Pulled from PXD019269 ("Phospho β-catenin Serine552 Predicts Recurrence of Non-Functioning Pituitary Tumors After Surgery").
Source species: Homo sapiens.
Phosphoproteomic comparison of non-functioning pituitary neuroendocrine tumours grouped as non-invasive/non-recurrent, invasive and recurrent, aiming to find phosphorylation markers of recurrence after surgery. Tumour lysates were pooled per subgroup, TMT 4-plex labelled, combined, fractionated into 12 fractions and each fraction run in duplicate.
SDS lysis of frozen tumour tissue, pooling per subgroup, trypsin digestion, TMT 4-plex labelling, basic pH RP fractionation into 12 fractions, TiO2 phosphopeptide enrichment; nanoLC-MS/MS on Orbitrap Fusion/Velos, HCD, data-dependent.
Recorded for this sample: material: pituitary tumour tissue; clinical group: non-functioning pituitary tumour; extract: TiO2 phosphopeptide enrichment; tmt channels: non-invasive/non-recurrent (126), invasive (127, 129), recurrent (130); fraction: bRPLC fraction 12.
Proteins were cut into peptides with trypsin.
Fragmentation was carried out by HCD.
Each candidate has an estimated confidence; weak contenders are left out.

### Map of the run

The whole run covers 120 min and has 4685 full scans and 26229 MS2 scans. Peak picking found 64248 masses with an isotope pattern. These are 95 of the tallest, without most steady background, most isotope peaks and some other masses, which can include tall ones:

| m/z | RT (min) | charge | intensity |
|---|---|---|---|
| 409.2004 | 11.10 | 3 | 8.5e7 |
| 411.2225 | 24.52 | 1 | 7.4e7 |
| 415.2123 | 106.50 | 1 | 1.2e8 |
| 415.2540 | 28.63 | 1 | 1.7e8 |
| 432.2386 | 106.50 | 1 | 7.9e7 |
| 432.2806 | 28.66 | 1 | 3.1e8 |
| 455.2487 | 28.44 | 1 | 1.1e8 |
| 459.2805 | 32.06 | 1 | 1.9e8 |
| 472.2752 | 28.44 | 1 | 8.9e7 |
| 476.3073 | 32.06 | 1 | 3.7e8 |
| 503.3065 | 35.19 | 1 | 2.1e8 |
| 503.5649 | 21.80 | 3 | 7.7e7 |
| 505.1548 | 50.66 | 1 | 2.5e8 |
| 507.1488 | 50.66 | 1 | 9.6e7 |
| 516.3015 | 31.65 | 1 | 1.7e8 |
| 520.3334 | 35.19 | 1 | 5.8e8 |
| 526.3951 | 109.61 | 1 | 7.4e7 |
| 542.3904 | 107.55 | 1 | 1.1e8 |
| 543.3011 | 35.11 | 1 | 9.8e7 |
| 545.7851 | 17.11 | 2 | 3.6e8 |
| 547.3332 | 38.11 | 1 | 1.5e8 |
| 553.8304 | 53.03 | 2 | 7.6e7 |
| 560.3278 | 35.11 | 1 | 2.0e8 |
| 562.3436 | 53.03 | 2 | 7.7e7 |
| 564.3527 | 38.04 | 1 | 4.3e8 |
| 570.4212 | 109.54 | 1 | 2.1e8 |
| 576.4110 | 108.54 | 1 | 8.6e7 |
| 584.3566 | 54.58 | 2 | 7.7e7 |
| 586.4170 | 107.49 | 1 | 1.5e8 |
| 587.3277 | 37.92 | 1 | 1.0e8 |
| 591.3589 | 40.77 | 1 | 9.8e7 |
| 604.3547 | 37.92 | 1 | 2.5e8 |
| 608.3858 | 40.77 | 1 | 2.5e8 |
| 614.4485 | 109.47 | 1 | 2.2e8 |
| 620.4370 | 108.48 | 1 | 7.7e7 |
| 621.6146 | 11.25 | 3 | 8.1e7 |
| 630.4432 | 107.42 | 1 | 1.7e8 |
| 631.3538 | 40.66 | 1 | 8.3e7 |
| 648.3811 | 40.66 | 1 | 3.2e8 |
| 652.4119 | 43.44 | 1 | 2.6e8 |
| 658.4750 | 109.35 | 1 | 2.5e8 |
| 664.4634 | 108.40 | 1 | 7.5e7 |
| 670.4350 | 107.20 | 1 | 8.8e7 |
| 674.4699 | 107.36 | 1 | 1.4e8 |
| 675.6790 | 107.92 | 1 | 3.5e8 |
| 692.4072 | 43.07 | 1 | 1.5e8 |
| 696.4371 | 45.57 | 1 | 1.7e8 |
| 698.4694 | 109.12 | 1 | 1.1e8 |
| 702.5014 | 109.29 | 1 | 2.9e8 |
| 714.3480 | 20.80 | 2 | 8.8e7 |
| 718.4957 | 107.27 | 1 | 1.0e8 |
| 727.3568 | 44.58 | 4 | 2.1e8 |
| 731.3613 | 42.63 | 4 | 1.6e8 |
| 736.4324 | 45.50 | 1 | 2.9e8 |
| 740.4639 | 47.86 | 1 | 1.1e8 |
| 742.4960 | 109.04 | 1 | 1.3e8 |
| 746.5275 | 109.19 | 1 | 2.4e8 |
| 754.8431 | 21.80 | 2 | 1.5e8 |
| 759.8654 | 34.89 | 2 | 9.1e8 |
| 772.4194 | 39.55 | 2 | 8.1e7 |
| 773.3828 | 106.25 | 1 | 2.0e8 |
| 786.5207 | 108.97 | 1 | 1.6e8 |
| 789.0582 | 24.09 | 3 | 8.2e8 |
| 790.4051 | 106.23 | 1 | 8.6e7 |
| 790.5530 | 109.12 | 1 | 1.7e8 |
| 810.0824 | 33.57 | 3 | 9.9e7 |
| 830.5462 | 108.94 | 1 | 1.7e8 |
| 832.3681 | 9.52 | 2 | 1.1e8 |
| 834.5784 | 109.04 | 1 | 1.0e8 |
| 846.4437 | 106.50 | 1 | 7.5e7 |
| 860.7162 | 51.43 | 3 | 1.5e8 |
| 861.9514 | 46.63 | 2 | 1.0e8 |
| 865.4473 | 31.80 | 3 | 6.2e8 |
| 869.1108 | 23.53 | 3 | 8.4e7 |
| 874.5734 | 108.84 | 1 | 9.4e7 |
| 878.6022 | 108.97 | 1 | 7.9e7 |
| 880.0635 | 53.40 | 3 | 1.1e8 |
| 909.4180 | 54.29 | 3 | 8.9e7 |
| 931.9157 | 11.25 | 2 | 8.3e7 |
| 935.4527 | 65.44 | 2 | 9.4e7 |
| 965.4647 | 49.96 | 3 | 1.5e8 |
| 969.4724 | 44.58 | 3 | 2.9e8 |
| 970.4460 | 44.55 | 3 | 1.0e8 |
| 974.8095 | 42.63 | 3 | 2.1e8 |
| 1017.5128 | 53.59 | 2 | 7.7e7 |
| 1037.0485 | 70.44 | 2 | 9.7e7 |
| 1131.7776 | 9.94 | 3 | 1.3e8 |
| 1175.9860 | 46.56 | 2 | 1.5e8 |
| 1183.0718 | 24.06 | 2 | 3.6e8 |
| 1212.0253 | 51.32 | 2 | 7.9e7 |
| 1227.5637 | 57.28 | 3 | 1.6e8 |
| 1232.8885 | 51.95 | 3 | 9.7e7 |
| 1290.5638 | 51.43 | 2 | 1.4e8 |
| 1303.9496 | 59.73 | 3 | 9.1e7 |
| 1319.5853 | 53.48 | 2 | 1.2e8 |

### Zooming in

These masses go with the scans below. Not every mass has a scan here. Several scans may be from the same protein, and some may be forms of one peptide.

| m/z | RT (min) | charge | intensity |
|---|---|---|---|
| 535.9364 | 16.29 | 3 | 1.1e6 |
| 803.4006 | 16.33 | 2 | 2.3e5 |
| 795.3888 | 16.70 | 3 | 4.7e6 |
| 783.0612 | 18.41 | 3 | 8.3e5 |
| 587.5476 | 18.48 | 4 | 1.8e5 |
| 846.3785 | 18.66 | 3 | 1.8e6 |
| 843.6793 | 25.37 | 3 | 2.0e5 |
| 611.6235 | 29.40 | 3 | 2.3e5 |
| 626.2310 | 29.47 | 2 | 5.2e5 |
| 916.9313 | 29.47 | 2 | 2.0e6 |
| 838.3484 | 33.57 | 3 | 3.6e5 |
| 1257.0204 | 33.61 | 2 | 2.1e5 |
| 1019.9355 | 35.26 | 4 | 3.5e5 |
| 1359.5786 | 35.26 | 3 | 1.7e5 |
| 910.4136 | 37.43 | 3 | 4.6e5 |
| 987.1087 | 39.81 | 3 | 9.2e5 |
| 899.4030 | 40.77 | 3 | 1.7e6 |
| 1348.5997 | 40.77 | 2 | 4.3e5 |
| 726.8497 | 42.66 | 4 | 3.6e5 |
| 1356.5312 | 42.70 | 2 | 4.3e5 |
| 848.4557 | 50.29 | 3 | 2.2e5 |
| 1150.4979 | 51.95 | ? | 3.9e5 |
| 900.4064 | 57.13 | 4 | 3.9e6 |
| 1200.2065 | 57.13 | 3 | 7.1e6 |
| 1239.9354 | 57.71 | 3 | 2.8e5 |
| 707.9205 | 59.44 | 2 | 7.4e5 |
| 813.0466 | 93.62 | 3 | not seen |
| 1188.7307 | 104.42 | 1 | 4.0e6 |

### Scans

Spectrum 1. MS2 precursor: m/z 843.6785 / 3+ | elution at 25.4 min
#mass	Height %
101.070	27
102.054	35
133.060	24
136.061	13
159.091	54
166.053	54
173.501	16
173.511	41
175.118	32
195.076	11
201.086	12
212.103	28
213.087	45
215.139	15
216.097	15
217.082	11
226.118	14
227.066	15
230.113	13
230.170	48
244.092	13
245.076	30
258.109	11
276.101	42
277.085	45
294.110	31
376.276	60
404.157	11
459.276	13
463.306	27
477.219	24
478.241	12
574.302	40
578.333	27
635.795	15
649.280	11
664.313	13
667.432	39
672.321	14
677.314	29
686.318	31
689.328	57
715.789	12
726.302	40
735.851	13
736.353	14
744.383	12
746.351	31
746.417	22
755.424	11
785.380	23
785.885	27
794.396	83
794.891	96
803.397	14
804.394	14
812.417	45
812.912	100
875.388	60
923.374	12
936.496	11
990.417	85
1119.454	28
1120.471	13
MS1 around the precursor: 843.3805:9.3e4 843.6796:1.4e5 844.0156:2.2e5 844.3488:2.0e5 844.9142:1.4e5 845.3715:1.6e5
Peptide: [TMT6plex]-TQDDGEDENNTWNGNSTQQM[Oxidation] (high, 90%)
From: UBX domain-containing protein 4 (UBXN4, Q92575)
Explained peaks: y1 (166.053), y2 (294.110), b2 (459.276), b3 (574.302), b4 (689.328), b5 (746.351), b6 (875.388), b7 (990.417), b8 (1119.454), y2-64 (230.113), y2-18 (276.101), y2-17 (277.085), y3-18 (404.157), immonium Q (101.070), immonium E (102.054), immonium W (159.091), tag ion (230.170)

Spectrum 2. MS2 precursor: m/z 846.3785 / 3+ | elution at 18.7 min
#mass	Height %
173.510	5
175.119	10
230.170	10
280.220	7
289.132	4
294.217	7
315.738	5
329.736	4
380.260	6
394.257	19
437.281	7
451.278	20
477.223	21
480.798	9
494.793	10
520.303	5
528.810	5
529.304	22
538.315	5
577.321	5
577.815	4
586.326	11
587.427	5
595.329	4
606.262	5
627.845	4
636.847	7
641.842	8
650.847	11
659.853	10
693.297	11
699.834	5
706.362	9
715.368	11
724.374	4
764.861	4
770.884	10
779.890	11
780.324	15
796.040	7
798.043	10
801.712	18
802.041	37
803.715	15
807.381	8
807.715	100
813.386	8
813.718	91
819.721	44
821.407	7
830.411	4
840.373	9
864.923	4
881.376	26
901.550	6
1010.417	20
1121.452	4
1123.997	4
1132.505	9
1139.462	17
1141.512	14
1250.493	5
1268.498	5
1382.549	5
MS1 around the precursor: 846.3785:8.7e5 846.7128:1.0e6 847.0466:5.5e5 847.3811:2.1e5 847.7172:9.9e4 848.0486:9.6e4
Peptide: [TMT6plex]-K[TMT6plex]AENSS[Phospho]NEEETSSEGNMR (high, 95%)
From: SPARC-like protein 1 (SPARCL1, Q14515)
Explained peaks: y1 (175.119), y4 (477.223), y5 (606.262), y6 (693.297), y7 (780.324), y8 (881.376), y9 (1010.417), y10 (1139.462), y11 (1268.498), y12 (1382.549), b1 (587.427), b1(2+) (294.217), b2(2+) (329.736), b3(2+) (394.257), b4 (901.550), b4(2+) (451.278), b5(2+) (494.793), b8(2+) (699.834), y2-17 (289.132), y10-18 (1121.452), y11-18 (1250.493), b6-98(2+) (529.304), b7-98(2+) (586.326), b8-98(2+) (650.847), b9-98(2+) (715.368), b10-98(2+) (779.890), b11-98(2+) (830.411), p-98(3+) (813.718), p-18(3+) (840.373), tag ion (230.170)

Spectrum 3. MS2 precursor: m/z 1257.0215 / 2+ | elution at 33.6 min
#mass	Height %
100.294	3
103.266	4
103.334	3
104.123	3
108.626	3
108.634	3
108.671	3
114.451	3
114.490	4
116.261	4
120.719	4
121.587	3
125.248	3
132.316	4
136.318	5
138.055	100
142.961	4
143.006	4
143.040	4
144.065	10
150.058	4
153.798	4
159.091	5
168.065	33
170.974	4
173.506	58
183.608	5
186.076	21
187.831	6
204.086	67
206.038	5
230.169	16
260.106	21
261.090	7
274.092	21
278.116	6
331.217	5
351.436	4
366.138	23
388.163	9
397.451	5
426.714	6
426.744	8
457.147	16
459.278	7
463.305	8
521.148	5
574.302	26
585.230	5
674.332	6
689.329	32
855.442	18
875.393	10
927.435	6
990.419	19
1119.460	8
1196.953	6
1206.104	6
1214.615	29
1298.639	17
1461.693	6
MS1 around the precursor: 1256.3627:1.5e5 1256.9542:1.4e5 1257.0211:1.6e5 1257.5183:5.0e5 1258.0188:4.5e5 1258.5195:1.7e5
Compared with scan 1, this peptide measures about 15.99 Da lighter. The peaks in common include scan 1's b2, b3, b4, b6, b7 and b8.
Peptide: [TMT6plex]-TQDDGEDENNTWNGNSTQQM (high, 90%)
From: UBX domain-containing protein 4 (UBXN4, Q92575)
Explained peaks: y1 (150.058), y2 (278.116), b1 (331.217), b2 (459.278), b3 (574.302), b4 (689.329), b6 (875.393), b7 (990.419), b8 (1119.460), y2-18 (260.106), y2-17 (261.090), y3-18 (388.163), immonium W (159.091), tag ion (230.169)

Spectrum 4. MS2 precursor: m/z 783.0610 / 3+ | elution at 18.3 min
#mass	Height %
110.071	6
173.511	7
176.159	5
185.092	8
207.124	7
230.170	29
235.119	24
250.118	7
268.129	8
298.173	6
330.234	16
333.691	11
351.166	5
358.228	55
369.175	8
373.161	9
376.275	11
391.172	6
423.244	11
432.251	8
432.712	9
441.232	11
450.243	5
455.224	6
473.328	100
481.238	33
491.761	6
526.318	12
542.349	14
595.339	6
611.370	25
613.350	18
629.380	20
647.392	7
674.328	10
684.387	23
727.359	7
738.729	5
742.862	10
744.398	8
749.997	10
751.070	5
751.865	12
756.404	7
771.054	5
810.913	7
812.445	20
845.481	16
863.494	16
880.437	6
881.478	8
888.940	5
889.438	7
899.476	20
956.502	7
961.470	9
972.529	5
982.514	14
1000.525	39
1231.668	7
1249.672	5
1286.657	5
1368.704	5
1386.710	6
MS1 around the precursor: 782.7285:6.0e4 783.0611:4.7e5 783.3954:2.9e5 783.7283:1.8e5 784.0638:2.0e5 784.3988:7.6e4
Peptide: [TMT6plex]-QPASAQSTPSTTPHSS[Phospho]PK[TMT6plex] (very high, 98%)
From: Putative monooxygenase p33MONOX (KIAA1191, Q96A73)
Explained peaks: y1 (376.275), y2 (473.328), y4 (727.359), y5(2+) (432.712), y6 (961.470), y6(2+) (481.238), y10(2+) (674.328), b1 (358.228), b3 (526.318), b4 (613.350), b5 (684.387), b6 (812.445), b7 (899.476), b8 (1000.525), b12 (1386.710), b14(2+) (810.913), y3-98 (542.349), y4-98 (629.380), y6-98 (863.494), y6-98(2+) (432.251), y10-98 (1249.672), b4-18 (595.339), b8-18 (982.514), b12-18 (1368.704), b16-98(2+) (888.940), a1 (330.234), a8 (972.529), PS internal (185.092), PH-28 internal (207.124), PH internal (235.119), PASAQ internal (455.224), immonium H (110.071), tag ion (230.170), b16-98(2+) isotope (889.438)

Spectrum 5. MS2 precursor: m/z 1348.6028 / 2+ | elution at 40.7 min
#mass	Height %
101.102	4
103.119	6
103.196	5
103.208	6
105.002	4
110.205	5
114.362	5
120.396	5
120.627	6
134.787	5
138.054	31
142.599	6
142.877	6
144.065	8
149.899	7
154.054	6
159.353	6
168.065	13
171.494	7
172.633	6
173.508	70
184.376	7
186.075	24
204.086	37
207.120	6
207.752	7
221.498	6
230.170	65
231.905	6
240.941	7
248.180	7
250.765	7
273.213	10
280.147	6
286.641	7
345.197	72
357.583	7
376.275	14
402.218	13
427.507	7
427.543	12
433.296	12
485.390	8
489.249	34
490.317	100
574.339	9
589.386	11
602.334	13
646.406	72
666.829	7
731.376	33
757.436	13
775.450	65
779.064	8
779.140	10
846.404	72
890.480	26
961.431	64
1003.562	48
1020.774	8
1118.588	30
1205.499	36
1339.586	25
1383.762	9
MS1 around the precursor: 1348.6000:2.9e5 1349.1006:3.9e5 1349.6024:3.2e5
Peptide: [TMT6plex]-DGSLEDDEDEEDDLDEGVGGK[TMT6plex] (very high, 99%)
From: General transcription factor 3C polypeptide 1 (GTF3C1, Q12789)
Explained peaks: y1 (376.275), y2 (433.296), y3 (490.317), y4 (589.386), y5 (646.406), y6 (775.450), y7 (890.480), y8 (1003.562), y9 (1118.588), b1 (345.197), b2 (402.218), b3 (489.249), b4 (602.334), b5 (731.376), b6 (846.404), b7 (961.431), b9 (1205.499), y6-18 (757.436), a4 (574.339), p-18(2+) (1339.586), tag ion (230.170)

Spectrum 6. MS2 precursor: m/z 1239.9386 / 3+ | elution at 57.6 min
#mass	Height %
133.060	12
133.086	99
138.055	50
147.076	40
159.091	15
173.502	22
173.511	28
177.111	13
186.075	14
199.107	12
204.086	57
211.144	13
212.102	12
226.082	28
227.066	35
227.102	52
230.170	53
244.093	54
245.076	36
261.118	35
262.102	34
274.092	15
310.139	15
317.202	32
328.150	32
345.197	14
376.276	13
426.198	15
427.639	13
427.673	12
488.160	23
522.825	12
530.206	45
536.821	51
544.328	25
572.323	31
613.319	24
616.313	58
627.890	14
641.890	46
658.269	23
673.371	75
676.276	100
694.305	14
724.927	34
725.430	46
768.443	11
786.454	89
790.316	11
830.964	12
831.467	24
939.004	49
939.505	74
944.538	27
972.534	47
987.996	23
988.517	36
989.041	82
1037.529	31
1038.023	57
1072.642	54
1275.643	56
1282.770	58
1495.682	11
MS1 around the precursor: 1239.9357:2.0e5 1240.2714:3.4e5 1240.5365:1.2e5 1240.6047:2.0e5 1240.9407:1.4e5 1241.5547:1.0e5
Peptide: [TMT6plex]-SPSDVK[TMT6plex]PLPS[Phospho]PDTDVPLSSVEIENPETSDQ (high, 90%)
From: Glycophorin-A (GYPA, P02724)
Explained peaks: y1 (147.076), y2 (262.102), y6 (676.276), y7 (790.316), b1 (317.202), b4 (616.313), b6 (1072.642), b6(2+) (536.821), b8 (1282.770), b8(2+) (641.890), b14(2+) (987.996), b15(2+) (1037.529), y2-18 (244.093), y2-17 (245.076), y6-18 (658.269), b10-98(2+) (724.927), b12-98(2+) (830.964), b14-98(2+) (939.004), PET-18 internal (310.139), PET internal (328.150), PETSD internal (530.206), PLSSVE internal (613.319), tag ion (230.170), b10-98(2+) isotope (725.430), b14-98(2+) isotope (939.505), b15(2+) isotope (1038.023)

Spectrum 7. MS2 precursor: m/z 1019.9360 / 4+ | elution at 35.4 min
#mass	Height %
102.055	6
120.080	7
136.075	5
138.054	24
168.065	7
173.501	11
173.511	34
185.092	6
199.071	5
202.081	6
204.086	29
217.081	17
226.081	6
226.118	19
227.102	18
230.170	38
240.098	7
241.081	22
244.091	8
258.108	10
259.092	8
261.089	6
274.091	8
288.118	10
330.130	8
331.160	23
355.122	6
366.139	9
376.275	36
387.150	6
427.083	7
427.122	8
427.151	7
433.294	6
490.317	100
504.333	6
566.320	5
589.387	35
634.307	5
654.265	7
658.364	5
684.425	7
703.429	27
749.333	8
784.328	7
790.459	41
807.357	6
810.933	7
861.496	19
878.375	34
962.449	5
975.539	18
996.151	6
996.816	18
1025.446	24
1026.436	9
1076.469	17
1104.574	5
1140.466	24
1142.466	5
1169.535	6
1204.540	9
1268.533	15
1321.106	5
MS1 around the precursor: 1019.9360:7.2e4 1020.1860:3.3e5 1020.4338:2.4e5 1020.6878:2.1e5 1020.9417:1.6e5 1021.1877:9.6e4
Peptide: [TMT6plex]-M[Oxidation]QEDEFDQGNQEQEDNSNAEMEEENASNVNK[TMT6plex] (high, 90%)
From: SPARC-like protein 1 (SPARCL1, Q14515)
Explained peaks: y1 (376.275), y2 (490.317), y3 (589.387), y4 (703.429), y5 (790.459), y6 (861.496), y7 (975.539), y8 (1104.574), b3 (634.307), b4 (749.333), b5 (878.375), b6 (1025.446), b7 (1140.466), b8 (1268.533), b7-64 (1076.469), NS internal (202.081), QE-18 internal (240.098), EE-18 internal (241.081), DQ internal (244.091), QE internal (258.108), EE internal (259.092), EM internal (261.089), EQE internal (387.150), immonium E (102.055), immonium F (120.080), tag ion (230.170)

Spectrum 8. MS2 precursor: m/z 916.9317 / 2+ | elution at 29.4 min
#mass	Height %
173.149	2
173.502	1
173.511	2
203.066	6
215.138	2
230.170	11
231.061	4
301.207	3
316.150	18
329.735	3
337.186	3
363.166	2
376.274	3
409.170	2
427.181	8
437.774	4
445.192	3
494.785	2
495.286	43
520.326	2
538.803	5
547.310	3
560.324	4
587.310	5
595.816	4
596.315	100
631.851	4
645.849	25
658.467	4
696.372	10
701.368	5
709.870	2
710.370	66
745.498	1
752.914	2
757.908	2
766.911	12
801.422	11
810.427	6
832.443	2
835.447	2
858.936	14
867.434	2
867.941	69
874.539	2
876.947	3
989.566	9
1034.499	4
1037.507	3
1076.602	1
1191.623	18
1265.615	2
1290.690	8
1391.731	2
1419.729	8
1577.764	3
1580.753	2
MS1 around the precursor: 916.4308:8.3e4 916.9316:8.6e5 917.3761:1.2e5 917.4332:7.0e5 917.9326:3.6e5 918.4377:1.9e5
Peptide: [TMT6plex]-AK[TMT6plex]SEDSDVELS[Phospho]D (very high, 99%)
From: Zinc finger MYM-type protein 4 (ZMYM4, Q5VZL5)
Explained peaks: b1 (301.207), b2 (658.467), b3 (745.498), b4 (874.539), b5 (989.566), b6 (1076.602), b6(2+) (538.803), b7 (1191.623), b7(2+) (596.315), b8 (1290.690), b8(2+) (645.849), b9 (1419.729), b9(2+) (710.370), b10(2+) (766.911), y2-98 (203.066), y3-98 (316.150), y4-98 (445.192), b7-18(2+) (587.310), b9-18(2+) (701.368), b10-18(2+) (757.908), b11-98(2+) (801.422), a9 (1391.731), p-98(2+) (867.941), tag ion (230.170)

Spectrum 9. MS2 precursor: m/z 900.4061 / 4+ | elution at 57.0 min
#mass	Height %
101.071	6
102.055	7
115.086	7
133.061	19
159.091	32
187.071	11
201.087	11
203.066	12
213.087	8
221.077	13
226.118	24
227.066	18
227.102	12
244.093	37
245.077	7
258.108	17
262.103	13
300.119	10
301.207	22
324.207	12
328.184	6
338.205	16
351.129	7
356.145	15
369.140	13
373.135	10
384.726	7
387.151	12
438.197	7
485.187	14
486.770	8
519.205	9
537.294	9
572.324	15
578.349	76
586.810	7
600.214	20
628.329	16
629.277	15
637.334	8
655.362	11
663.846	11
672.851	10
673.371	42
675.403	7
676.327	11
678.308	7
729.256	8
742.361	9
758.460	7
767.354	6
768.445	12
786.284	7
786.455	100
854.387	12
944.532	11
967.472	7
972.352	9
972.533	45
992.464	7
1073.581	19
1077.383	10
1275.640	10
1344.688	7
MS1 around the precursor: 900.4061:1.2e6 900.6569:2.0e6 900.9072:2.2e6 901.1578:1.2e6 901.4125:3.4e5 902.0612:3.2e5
Peptide: [TMT6plex]-APPT[Phospho]PPPSTDTAPQPDSSLEILPEEEDEGADS (low, 60%); something unlisted (low, 40%)
From: TBC1 domain family member 17 (TBC1D17, Q9HA65), if the peptide is right
Explained peaks: y2 (221.077), y10 (1077.383), b1 (301.207), b4 (676.327), y2-18 (203.066), b4-98 (578.349), b5-98 (675.403), b12-98 (1344.688), immonium Q (101.071), immonium E (102.055)

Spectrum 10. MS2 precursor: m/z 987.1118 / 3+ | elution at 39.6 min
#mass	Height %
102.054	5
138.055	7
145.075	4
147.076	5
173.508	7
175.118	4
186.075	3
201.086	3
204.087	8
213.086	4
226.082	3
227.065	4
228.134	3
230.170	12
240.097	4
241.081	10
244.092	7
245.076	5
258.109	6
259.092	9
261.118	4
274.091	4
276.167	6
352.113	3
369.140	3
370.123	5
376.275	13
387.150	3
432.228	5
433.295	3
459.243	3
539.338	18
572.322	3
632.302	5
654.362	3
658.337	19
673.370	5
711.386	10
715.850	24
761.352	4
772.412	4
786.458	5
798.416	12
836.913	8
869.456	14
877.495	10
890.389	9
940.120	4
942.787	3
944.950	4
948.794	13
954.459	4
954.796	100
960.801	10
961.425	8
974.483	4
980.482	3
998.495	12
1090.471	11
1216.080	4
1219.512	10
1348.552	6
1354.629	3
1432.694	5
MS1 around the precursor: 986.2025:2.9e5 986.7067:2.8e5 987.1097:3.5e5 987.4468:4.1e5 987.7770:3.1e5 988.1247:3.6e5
Peptide: [TMT6plex]-TEGDEEAEEEQEENLEASGDYK[TMT6plex] (very high, 99%)
From: X-ray repair cross-complementing protein 6 (XRCC6, P12956)
Explained peaks: y1 (376.275), y2 (539.338), y3 (654.362), y4 (711.386), y5 (798.416), y6 (869.456), y7 (998.495), b4 (632.302), b5 (761.352), b6 (890.389), b7 (961.425), b8 (1090.471), b9 (1219.512), b10 (1348.552), y7-18 (980.482), EEQ-18 internal (369.140), EEQ internal (387.150), immonium E (102.054), tag ion (230.170)

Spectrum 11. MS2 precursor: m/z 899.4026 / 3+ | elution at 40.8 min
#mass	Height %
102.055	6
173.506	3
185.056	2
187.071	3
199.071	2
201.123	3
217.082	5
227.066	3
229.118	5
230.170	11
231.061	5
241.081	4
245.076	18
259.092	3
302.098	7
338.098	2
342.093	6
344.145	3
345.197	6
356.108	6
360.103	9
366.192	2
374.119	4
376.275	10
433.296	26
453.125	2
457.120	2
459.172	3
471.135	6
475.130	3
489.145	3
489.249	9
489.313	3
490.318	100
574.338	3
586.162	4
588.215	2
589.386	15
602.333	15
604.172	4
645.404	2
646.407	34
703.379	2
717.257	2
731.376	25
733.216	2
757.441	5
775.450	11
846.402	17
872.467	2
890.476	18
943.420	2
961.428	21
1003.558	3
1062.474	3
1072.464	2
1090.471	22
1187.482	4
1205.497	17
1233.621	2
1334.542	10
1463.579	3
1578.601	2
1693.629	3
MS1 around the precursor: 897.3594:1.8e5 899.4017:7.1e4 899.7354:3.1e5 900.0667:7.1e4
Same neutral mass as scan 5, in a different charge state and at about the same time. Shared peaks include that scan's y1, y2, y3, y4, y5, y6, y7 and y8.
Peptide: [TMT6plex]-DGSLEDDEDEEDDLDEGVGGK[TMT6plex] (very high, 99%)
From: General transcription factor 3C polypeptide 1 (GTF3C1, Q12789)
Explained peaks: y1 (376.275), y2 (433.296), y3 (490.318), y4 (589.386), y5 (646.407), y6 (775.450), y7 (890.476), y8 (1003.558), y10 (1233.621), b1 (345.197), b3 (489.249), b4 (602.333), b5 (731.376), b6 (846.402), b7 (961.428), b8 (1090.471), b9 (1205.497), b10 (1334.542), b11 (1463.579), b12 (1578.601), b13 (1693.629), y6-18 (757.441), y7-18 (872.467), b7-18 (943.420), b8-18 (1072.464), b9-18 (1187.482), a4 (574.338), a5 (703.379), a8 (1062.474), EG internal (187.071), SL internal (201.123), ED-28 internal (217.082), ED-18 internal (227.066), DL internal (229.118), DD internal (231.061), EE-18 internal (241.081), ED internal (245.076), EE internal (259.092), DEG internal (302.098), EDD-18 internal (342.093), DDL internal (344.145), EDE-18 internal (356.108), EDD internal (360.103), EDE internal (374.119), DDLD internal (459.172), DDED internal (475.130), EDDE internal (489.145), immonium E (102.055), tag ion (230.170)

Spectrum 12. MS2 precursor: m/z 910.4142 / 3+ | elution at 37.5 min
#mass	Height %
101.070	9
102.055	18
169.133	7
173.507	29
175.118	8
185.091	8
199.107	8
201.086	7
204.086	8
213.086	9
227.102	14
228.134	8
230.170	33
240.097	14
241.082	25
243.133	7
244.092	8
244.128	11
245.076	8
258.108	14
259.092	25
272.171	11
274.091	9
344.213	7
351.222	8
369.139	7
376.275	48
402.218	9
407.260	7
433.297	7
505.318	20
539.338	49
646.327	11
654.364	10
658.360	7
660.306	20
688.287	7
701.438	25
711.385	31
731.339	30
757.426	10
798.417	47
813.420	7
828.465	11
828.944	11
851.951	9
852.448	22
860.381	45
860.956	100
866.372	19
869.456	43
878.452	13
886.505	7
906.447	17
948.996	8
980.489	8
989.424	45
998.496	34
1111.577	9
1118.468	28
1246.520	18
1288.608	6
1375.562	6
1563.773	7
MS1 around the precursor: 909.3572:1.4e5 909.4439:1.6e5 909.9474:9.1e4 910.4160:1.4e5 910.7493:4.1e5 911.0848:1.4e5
Compared with scan 10, this peptide measures about 230.09 Da lighter. Recurring here: scan 10's y1, y2, y3, y4, y5, y6 and y7. Moved by the same mass: that scan's b4 to 402.218 (b2 here), b6 to 660.306 (b4 here), b7 to 731.339 (b5 here), b8 to 860.381 (b6 here), b9 to 989.424 (b7 here).
Peptide: [TMT6plex]-GDEEAEEEQEENLEASGDYK[TMT6plex] (very high, 99%)
From: X-ray repair cross-complementing protein 6 (XRCC6, P12956)
Explained peaks: y1 (376.275), y2 (539.338), y3 (654.364), y4 (711.385), y5 (798.417), y6 (869.456), y7 (998.496), y8 (1111.577), b2 (402.218), b4 (660.306), b5 (731.339), b6 (860.381), b7 (989.424), b8 (1118.468), b9 (1246.520), b10 (1375.562), y7-18 (980.489), EA internal (201.086), NL internal (228.134), EQ-18 internal (240.097), EE-18 internal (241.082), LE internal (243.133), EN internal (244.092), DE internal (245.076), EQ internal (258.108), EE internal (259.092), immonium Q (101.070), immonium E (102.055), tag ion (230.170)

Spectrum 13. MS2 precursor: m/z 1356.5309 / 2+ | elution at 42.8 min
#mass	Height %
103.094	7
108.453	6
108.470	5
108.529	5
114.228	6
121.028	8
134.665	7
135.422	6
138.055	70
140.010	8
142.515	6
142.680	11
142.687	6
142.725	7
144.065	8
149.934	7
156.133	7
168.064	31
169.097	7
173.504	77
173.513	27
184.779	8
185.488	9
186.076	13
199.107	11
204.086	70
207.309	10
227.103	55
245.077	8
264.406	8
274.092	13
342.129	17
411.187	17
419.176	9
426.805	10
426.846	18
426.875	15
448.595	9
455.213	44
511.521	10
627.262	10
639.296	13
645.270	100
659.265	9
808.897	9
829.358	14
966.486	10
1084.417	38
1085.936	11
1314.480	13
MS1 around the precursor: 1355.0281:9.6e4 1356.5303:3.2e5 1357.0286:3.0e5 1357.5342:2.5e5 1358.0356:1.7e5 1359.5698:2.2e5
Peptide: DEEERYFDEEEPEDAPSPELDGD (moderate, 80%); something unlisted (very low, 20%)
From: Coiled-coil domain-containing protein 97 (CCDC97, Q96F63), if the peptide is right
Explained peaks: y4 (419.176), y6 (645.270), y8 (829.358), b2 (245.077), b5 (659.265), b8 (1084.417), y6-18 (627.262), PED internal (342.129), PSPE internal (411.187), PELD internal (455.213), PSPELD internal (639.296)

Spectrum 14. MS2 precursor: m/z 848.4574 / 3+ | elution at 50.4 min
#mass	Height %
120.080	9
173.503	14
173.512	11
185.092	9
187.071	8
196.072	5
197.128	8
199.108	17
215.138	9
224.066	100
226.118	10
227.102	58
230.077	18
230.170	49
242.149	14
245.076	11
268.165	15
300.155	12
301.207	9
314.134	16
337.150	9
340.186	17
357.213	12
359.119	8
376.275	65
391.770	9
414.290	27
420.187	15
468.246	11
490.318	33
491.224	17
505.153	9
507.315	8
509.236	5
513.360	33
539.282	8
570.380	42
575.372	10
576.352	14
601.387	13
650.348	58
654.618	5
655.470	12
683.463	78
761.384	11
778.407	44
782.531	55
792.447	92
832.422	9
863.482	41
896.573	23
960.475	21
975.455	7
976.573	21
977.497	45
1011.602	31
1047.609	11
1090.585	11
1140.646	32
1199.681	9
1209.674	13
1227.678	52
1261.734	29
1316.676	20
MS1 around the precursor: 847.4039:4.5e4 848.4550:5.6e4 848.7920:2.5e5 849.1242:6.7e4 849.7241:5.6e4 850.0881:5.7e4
Peptide: [TMT6plex]-ALVGLVNDESPEIQAQC[Carbamidomethyl]NK[TMT6plex] (very high, 99%)
From: TELO2-interacting protein 1 homolog (TTI1, O43156)
Explained peaks: y1 (376.275), y2 (490.318), y3 (650.348), y4 (778.407), y6 (977.497), y7 (1090.585), y9 (1316.676), b1 (301.207), b2 (414.290), b3 (513.360), b4 (570.380), b5 (683.463), b6 (782.531), b7 (896.573), b8 (1011.602), b9 (1140.646), b10 (1227.678), y4-17 (761.384), y5-17 (832.422), y6-17 (960.475), b10-18 (1209.674), a5 (655.470), a10 (1199.681), SP internal (185.092), PE-28 internal (199.108), PE internal (227.102), ND internal (230.077), IQ internal (242.149), DE internal (245.076), ESP internal (314.134), PEI internal (340.186), NDE internal (359.119), PEIQ internal (468.246), PEIQA internal (539.282), tag ion (230.170)

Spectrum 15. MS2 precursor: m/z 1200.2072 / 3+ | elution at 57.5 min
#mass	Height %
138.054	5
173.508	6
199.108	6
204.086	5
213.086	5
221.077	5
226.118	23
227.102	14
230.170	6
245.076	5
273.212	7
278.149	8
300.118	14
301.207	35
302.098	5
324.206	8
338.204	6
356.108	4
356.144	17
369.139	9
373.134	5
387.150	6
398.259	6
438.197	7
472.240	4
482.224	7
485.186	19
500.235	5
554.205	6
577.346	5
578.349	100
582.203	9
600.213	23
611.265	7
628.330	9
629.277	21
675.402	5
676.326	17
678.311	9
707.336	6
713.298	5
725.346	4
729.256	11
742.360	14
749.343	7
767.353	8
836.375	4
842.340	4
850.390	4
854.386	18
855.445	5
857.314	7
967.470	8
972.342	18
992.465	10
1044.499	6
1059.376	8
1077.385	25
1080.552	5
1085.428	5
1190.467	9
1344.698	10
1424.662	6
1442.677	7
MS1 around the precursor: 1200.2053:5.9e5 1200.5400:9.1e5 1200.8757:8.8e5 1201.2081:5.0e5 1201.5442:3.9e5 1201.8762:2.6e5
Peptide: [TMT6plex]-APPT[Phospho]PPPSTDTAPQPDSSLEILPEEEDEGADS (high, 90%)
From: TBC1 domain family member 17 (TBC1D17, Q9HA65)
Explained peaks: y2 (221.077), y10 (1077.385), y11 (1190.467), b1 (301.207), b2 (398.259), b4 (676.326), b12 (1442.677), y10-18 (1059.376), b4-98 (578.349), b5-98 (675.402), b12-98 (1344.698), b12-18 (1424.662), a1 (273.212), PDS internal (300.118), DEG internal (302.098), PEE internal (356.144), DEGA internal (373.134), PDSS internal (387.150), PQPD internal (438.197), PEEE internal (485.186), PDSSL internal (500.235), PEEED internal (600.213), PDSSLE internal (629.277), PEEEDE internal (729.256), tag ion (230.170)

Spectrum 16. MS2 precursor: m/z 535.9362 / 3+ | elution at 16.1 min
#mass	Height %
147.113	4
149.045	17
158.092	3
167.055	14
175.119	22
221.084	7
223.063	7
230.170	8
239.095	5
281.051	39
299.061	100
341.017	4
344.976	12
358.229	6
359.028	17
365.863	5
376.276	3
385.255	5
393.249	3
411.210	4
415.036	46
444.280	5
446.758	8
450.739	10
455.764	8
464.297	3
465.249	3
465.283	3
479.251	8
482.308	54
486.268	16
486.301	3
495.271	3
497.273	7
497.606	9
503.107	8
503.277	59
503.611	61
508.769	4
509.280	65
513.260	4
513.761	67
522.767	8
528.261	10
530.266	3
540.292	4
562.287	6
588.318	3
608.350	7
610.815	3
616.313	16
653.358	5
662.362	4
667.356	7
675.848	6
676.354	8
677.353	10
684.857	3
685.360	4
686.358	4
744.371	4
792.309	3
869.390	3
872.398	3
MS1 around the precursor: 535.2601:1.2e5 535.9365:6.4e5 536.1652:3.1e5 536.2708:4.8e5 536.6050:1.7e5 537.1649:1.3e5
Peptide: [TMT6plex]-QEEQRGS[Phospho]PPLR (very high, 99%)
From: Ganglioside-induced differentiation-associated protein 1 (GDAP1, Q8TB36)
Explained peaks: y1 (175.119), y3 (385.255), y4 (482.308), b1 (358.229), b3 (616.313), b4 (744.371), b5(2+) (450.739), b6(2+) (479.251), y1-17 (158.092), y4-18 (464.297), y4-17 (465.283), y6-98 (608.350), y8-98(2+) (446.758), b7-98(2+) (513.761), b8-98(2+) (562.287), b9-98(2+) (610.815), b10-98(2+) (667.356), a3 (588.318), p-98(3+) (503.277), tag ion (230.170), p-98(3+) isotope (503.611)

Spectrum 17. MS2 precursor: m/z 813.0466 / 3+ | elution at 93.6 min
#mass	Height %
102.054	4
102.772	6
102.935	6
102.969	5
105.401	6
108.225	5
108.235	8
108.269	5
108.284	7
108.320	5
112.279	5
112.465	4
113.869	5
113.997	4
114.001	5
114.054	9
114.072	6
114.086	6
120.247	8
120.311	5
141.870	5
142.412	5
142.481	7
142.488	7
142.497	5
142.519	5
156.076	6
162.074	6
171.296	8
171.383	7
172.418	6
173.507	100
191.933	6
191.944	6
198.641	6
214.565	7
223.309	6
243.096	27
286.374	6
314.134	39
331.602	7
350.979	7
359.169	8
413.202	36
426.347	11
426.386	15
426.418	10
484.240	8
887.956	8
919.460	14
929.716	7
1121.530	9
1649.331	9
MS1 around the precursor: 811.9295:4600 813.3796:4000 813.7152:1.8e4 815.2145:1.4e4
Peptide: [Acetyl]-AEAVAAPIS[Phospho]PWTMAATIQAMER (moderate, 75%); [Acetyl]-AEAVAAPISPWT[Phospho]MAATIQAMER (very low, 15%)
From: Zinc finger protein 746 (ZNF746, Q6NUN9)
Explained peaks (top candidate): y8 (919.460), y10 (1121.530), b1 (114.054), b2 (243.096), b3 (314.134), b4 (413.202), b5 (484.240), immonium E (102.054)

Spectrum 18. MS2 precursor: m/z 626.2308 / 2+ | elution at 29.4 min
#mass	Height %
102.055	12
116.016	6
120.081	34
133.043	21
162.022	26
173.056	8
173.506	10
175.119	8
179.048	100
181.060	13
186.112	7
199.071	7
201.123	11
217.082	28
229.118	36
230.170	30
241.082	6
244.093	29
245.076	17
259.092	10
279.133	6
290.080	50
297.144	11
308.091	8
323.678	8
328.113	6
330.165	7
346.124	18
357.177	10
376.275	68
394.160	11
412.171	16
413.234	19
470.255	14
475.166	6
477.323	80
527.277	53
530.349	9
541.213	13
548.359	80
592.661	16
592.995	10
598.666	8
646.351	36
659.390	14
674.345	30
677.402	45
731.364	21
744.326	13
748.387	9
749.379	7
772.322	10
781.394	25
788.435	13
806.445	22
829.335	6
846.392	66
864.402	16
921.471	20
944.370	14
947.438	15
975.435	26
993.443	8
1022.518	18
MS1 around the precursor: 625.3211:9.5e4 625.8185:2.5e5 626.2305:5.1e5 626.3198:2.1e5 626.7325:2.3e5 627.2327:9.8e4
Peptide: [TMT6plex]-GGS[Phospho]GGFGDEC[Carbamidomethyl] (very high, 99%)
From: Basal cell adhesion molecule (BCAM, P50895)
Explained peaks: y1 (179.048), y2 (308.091), b6 (772.322), b8 (944.370), y2-18 (290.080), b3-98 (413.234), b4-98 (470.255), b5-98 (527.277), b6-98 (674.345), b7-98 (731.364), b8-98 (846.392), b9-98 (975.435), a6 (744.326), immonium E (102.055), immonium F (120.081), immonium C(cam) (133.043), tag ion (230.170)

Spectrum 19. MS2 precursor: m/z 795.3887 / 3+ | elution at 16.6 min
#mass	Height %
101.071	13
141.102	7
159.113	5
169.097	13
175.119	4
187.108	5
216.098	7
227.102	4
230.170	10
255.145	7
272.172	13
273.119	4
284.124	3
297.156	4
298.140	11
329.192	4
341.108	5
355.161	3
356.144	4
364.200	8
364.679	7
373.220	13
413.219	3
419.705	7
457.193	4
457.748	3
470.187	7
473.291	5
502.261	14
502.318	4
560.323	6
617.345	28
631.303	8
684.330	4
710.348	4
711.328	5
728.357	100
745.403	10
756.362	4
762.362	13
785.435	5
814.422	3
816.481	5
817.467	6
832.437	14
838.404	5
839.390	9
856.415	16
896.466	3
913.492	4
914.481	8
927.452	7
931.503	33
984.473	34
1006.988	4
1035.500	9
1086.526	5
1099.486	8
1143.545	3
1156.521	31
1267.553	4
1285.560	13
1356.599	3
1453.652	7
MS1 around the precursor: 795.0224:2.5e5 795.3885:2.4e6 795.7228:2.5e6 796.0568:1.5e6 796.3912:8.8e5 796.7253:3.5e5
Peptide: VSQGSK[TMT6plex]DPAEGDGAQPEETPR (very high, 99%)
From: Neutral alpha-glucosidase AB (GANAB, Q14697)
Explained peaks: y1 (175.119), y2 (272.172), y3 (373.220), y4 (502.261), y5 (631.303), y6 (728.357), y6(2+) (364.679), y7 (856.415), y8 (927.452), y9 (984.473), y11 (1156.521), y12 (1285.560), y13 (1356.599), y14 (1453.652), y17(2+) (1006.988), y18(2+) (1035.500), y20(3+) (762.362), b2 (187.108), b6 (816.481), b7 (931.503), y2-17 (255.145), y6-18 (710.348), y6-17 (711.328), y7-18 (838.404), y7-17 (839.390), y7-18(2+) (419.705), y12-18 (1267.553), b2-18 (169.097), b3-18 (297.156), b3-17 (298.140), b4-17 (355.161), b7-18 (913.492), b7-17 (914.481), b14-17(2+) (756.362), a2 (159.113), SQ internal (216.098), PE internal (227.102), SQG internal (273.119), DPA internal (284.124), PEE internal (356.144), PEET internal (457.193), PAEGD internal (470.187), K[TMT6plex]D internal (473.291), GSK[TMT6plex] internal (502.318), SK[TMT6plex]D internal (560.323), GSK[TMT6plex]D internal (617.345), immonium Q (101.071), tag ion (230.170)

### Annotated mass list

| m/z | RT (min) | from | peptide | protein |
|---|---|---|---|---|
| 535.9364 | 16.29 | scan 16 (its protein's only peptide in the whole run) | [TMT6plex]-QEEQRGS[Phospho]PPLR | GDAP1 (rests on one peptide) |
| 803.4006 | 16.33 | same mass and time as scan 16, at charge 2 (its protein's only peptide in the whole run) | [TMT6plex]-QEEQRGS[Phospho]PPLR | GDAP1 (rests on one peptide) |
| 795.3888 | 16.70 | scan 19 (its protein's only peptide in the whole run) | VSQGSK[TMT6plex]DPAEGDGAQPEETPR | GANAB (rests on one peptide) |
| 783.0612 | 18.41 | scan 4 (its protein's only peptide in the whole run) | [TMT6plex]-QPASAQSTPSTTPHSS[Phospho]PK[TMT6plex] | KIAA1191 (rests on one peptide) |
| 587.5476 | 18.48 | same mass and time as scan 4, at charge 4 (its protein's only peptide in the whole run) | [TMT6plex]-QPASAQSTPSTTPHSS[Phospho]PK[TMT6plex] | KIAA1191 (rests on one peptide) |
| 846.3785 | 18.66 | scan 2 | [TMT6plex]-K[TMT6plex]AENSS[Phospho]NEEETSSEGNMR | SPARCL1 |
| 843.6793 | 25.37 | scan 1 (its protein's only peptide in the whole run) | [TMT6plex]-TQDDGEDENNTWNGNSTQQM[Oxidation] | UBXN4 (rests on one peptide) |
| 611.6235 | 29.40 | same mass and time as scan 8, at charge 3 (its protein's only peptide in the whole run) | [TMT6plex]-AK[TMT6plex]SEDSDVELS[Phospho]D | ZMYM4 (rests on one peptide) |
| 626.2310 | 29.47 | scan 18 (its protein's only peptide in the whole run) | [TMT6plex]-GGS[Phospho]GGFGDEC[Carbamidomethyl] | BCAM (rests on one peptide) |
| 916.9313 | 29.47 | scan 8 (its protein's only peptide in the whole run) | [TMT6plex]-AK[TMT6plex]SEDSDVELS[Phospho]D | ZMYM4 (rests on one peptide) |
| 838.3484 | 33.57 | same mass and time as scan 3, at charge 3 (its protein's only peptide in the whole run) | [TMT6plex]-TQDDGEDENNTWNGNSTQQM | UBXN4 (rests on one peptide) |
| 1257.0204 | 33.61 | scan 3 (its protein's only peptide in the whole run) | [TMT6plex]-TQDDGEDENNTWNGNSTQQM | UBXN4 (rests on one peptide) |
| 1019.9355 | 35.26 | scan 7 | [TMT6plex]-M[Oxidation]QEDEFDQGNQEQEDNSNAEMEEENASNVNK[TMT6plex] | SPARCL1 |
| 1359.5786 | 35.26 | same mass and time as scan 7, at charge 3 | [TMT6plex]-M[Oxidation]QEDEFDQGNQEQEDNSNAEMEEENASNVNK[TMT6plex] | SPARCL1 |
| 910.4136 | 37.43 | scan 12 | [TMT6plex]-GDEEAEEEQEENLEASGDYK[TMT6plex] | XRCC6 |
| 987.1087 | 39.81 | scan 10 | [TMT6plex]-TEGDEEAEEEQEENLEASGDYK[TMT6plex] | XRCC6 |
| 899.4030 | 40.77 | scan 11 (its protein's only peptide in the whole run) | [TMT6plex]-DGSLEDDEDEEDDLDEGVGGK[TMT6plex] | GTF3C1 (rests on one peptide) |
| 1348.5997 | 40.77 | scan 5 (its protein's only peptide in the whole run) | [TMT6plex]-DGSLEDDEDEEDDLDEGVGGK[TMT6plex] | GTF3C1 (rests on one peptide) |
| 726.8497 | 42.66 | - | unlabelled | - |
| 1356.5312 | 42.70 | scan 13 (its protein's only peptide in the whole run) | DEEERYFDEEEPEDAPSPELDGD (uncertain) | CCDC97, if the peptide is right (rests on one peptide) |
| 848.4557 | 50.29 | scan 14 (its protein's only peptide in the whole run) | [TMT6plex]-ALVGLVNDESPEIQAQC[Carbamidomethyl]NK[TMT6plex] | TTI1 (rests on one peptide) |
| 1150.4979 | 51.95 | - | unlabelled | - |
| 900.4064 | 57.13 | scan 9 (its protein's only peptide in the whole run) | [TMT6plex]-APPT[Phospho]PPPSTDTAPQPDSSLEILPEEEDEGADS (uncertain) | TBC1D17, if the peptide is right (rests on one peptide) |
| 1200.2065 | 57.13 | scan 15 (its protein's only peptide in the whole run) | [TMT6plex]-APPT[Phospho]PPPSTDTAPQPDSSLEILPEEEDEGADS | TBC1D17 (rests on one peptide) |
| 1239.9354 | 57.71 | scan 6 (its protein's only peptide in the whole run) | [TMT6plex]-SPSDVK[TMT6plex]PLPS[Phospho]PDTDVPLSSVEIENPETSDQ | GYPA (rests on one peptide) |
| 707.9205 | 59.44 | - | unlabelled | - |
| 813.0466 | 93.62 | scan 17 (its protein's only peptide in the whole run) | [Acetyl]-AEAVAAPIS[Phospho]PWTMAATIQAMER (site uncertain) | ZNF746 (rests on one peptide) |
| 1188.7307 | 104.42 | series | probably an ethoxylated polymer, in a series 44.026 Da apart in neutral mass | - |

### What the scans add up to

- Scans 2 and 7: 2 peptides of SPARC-like protein 1 (SPARCL1, Q14515). These scans cover residues 256-286 and 409-426 of its 664 residues.
- Scans 10 and 12: 2 peptides of X-ray repair cross-complementing protein 6 (XRCC6, P12956). These scans cover residues 10-31 of its 609 residues.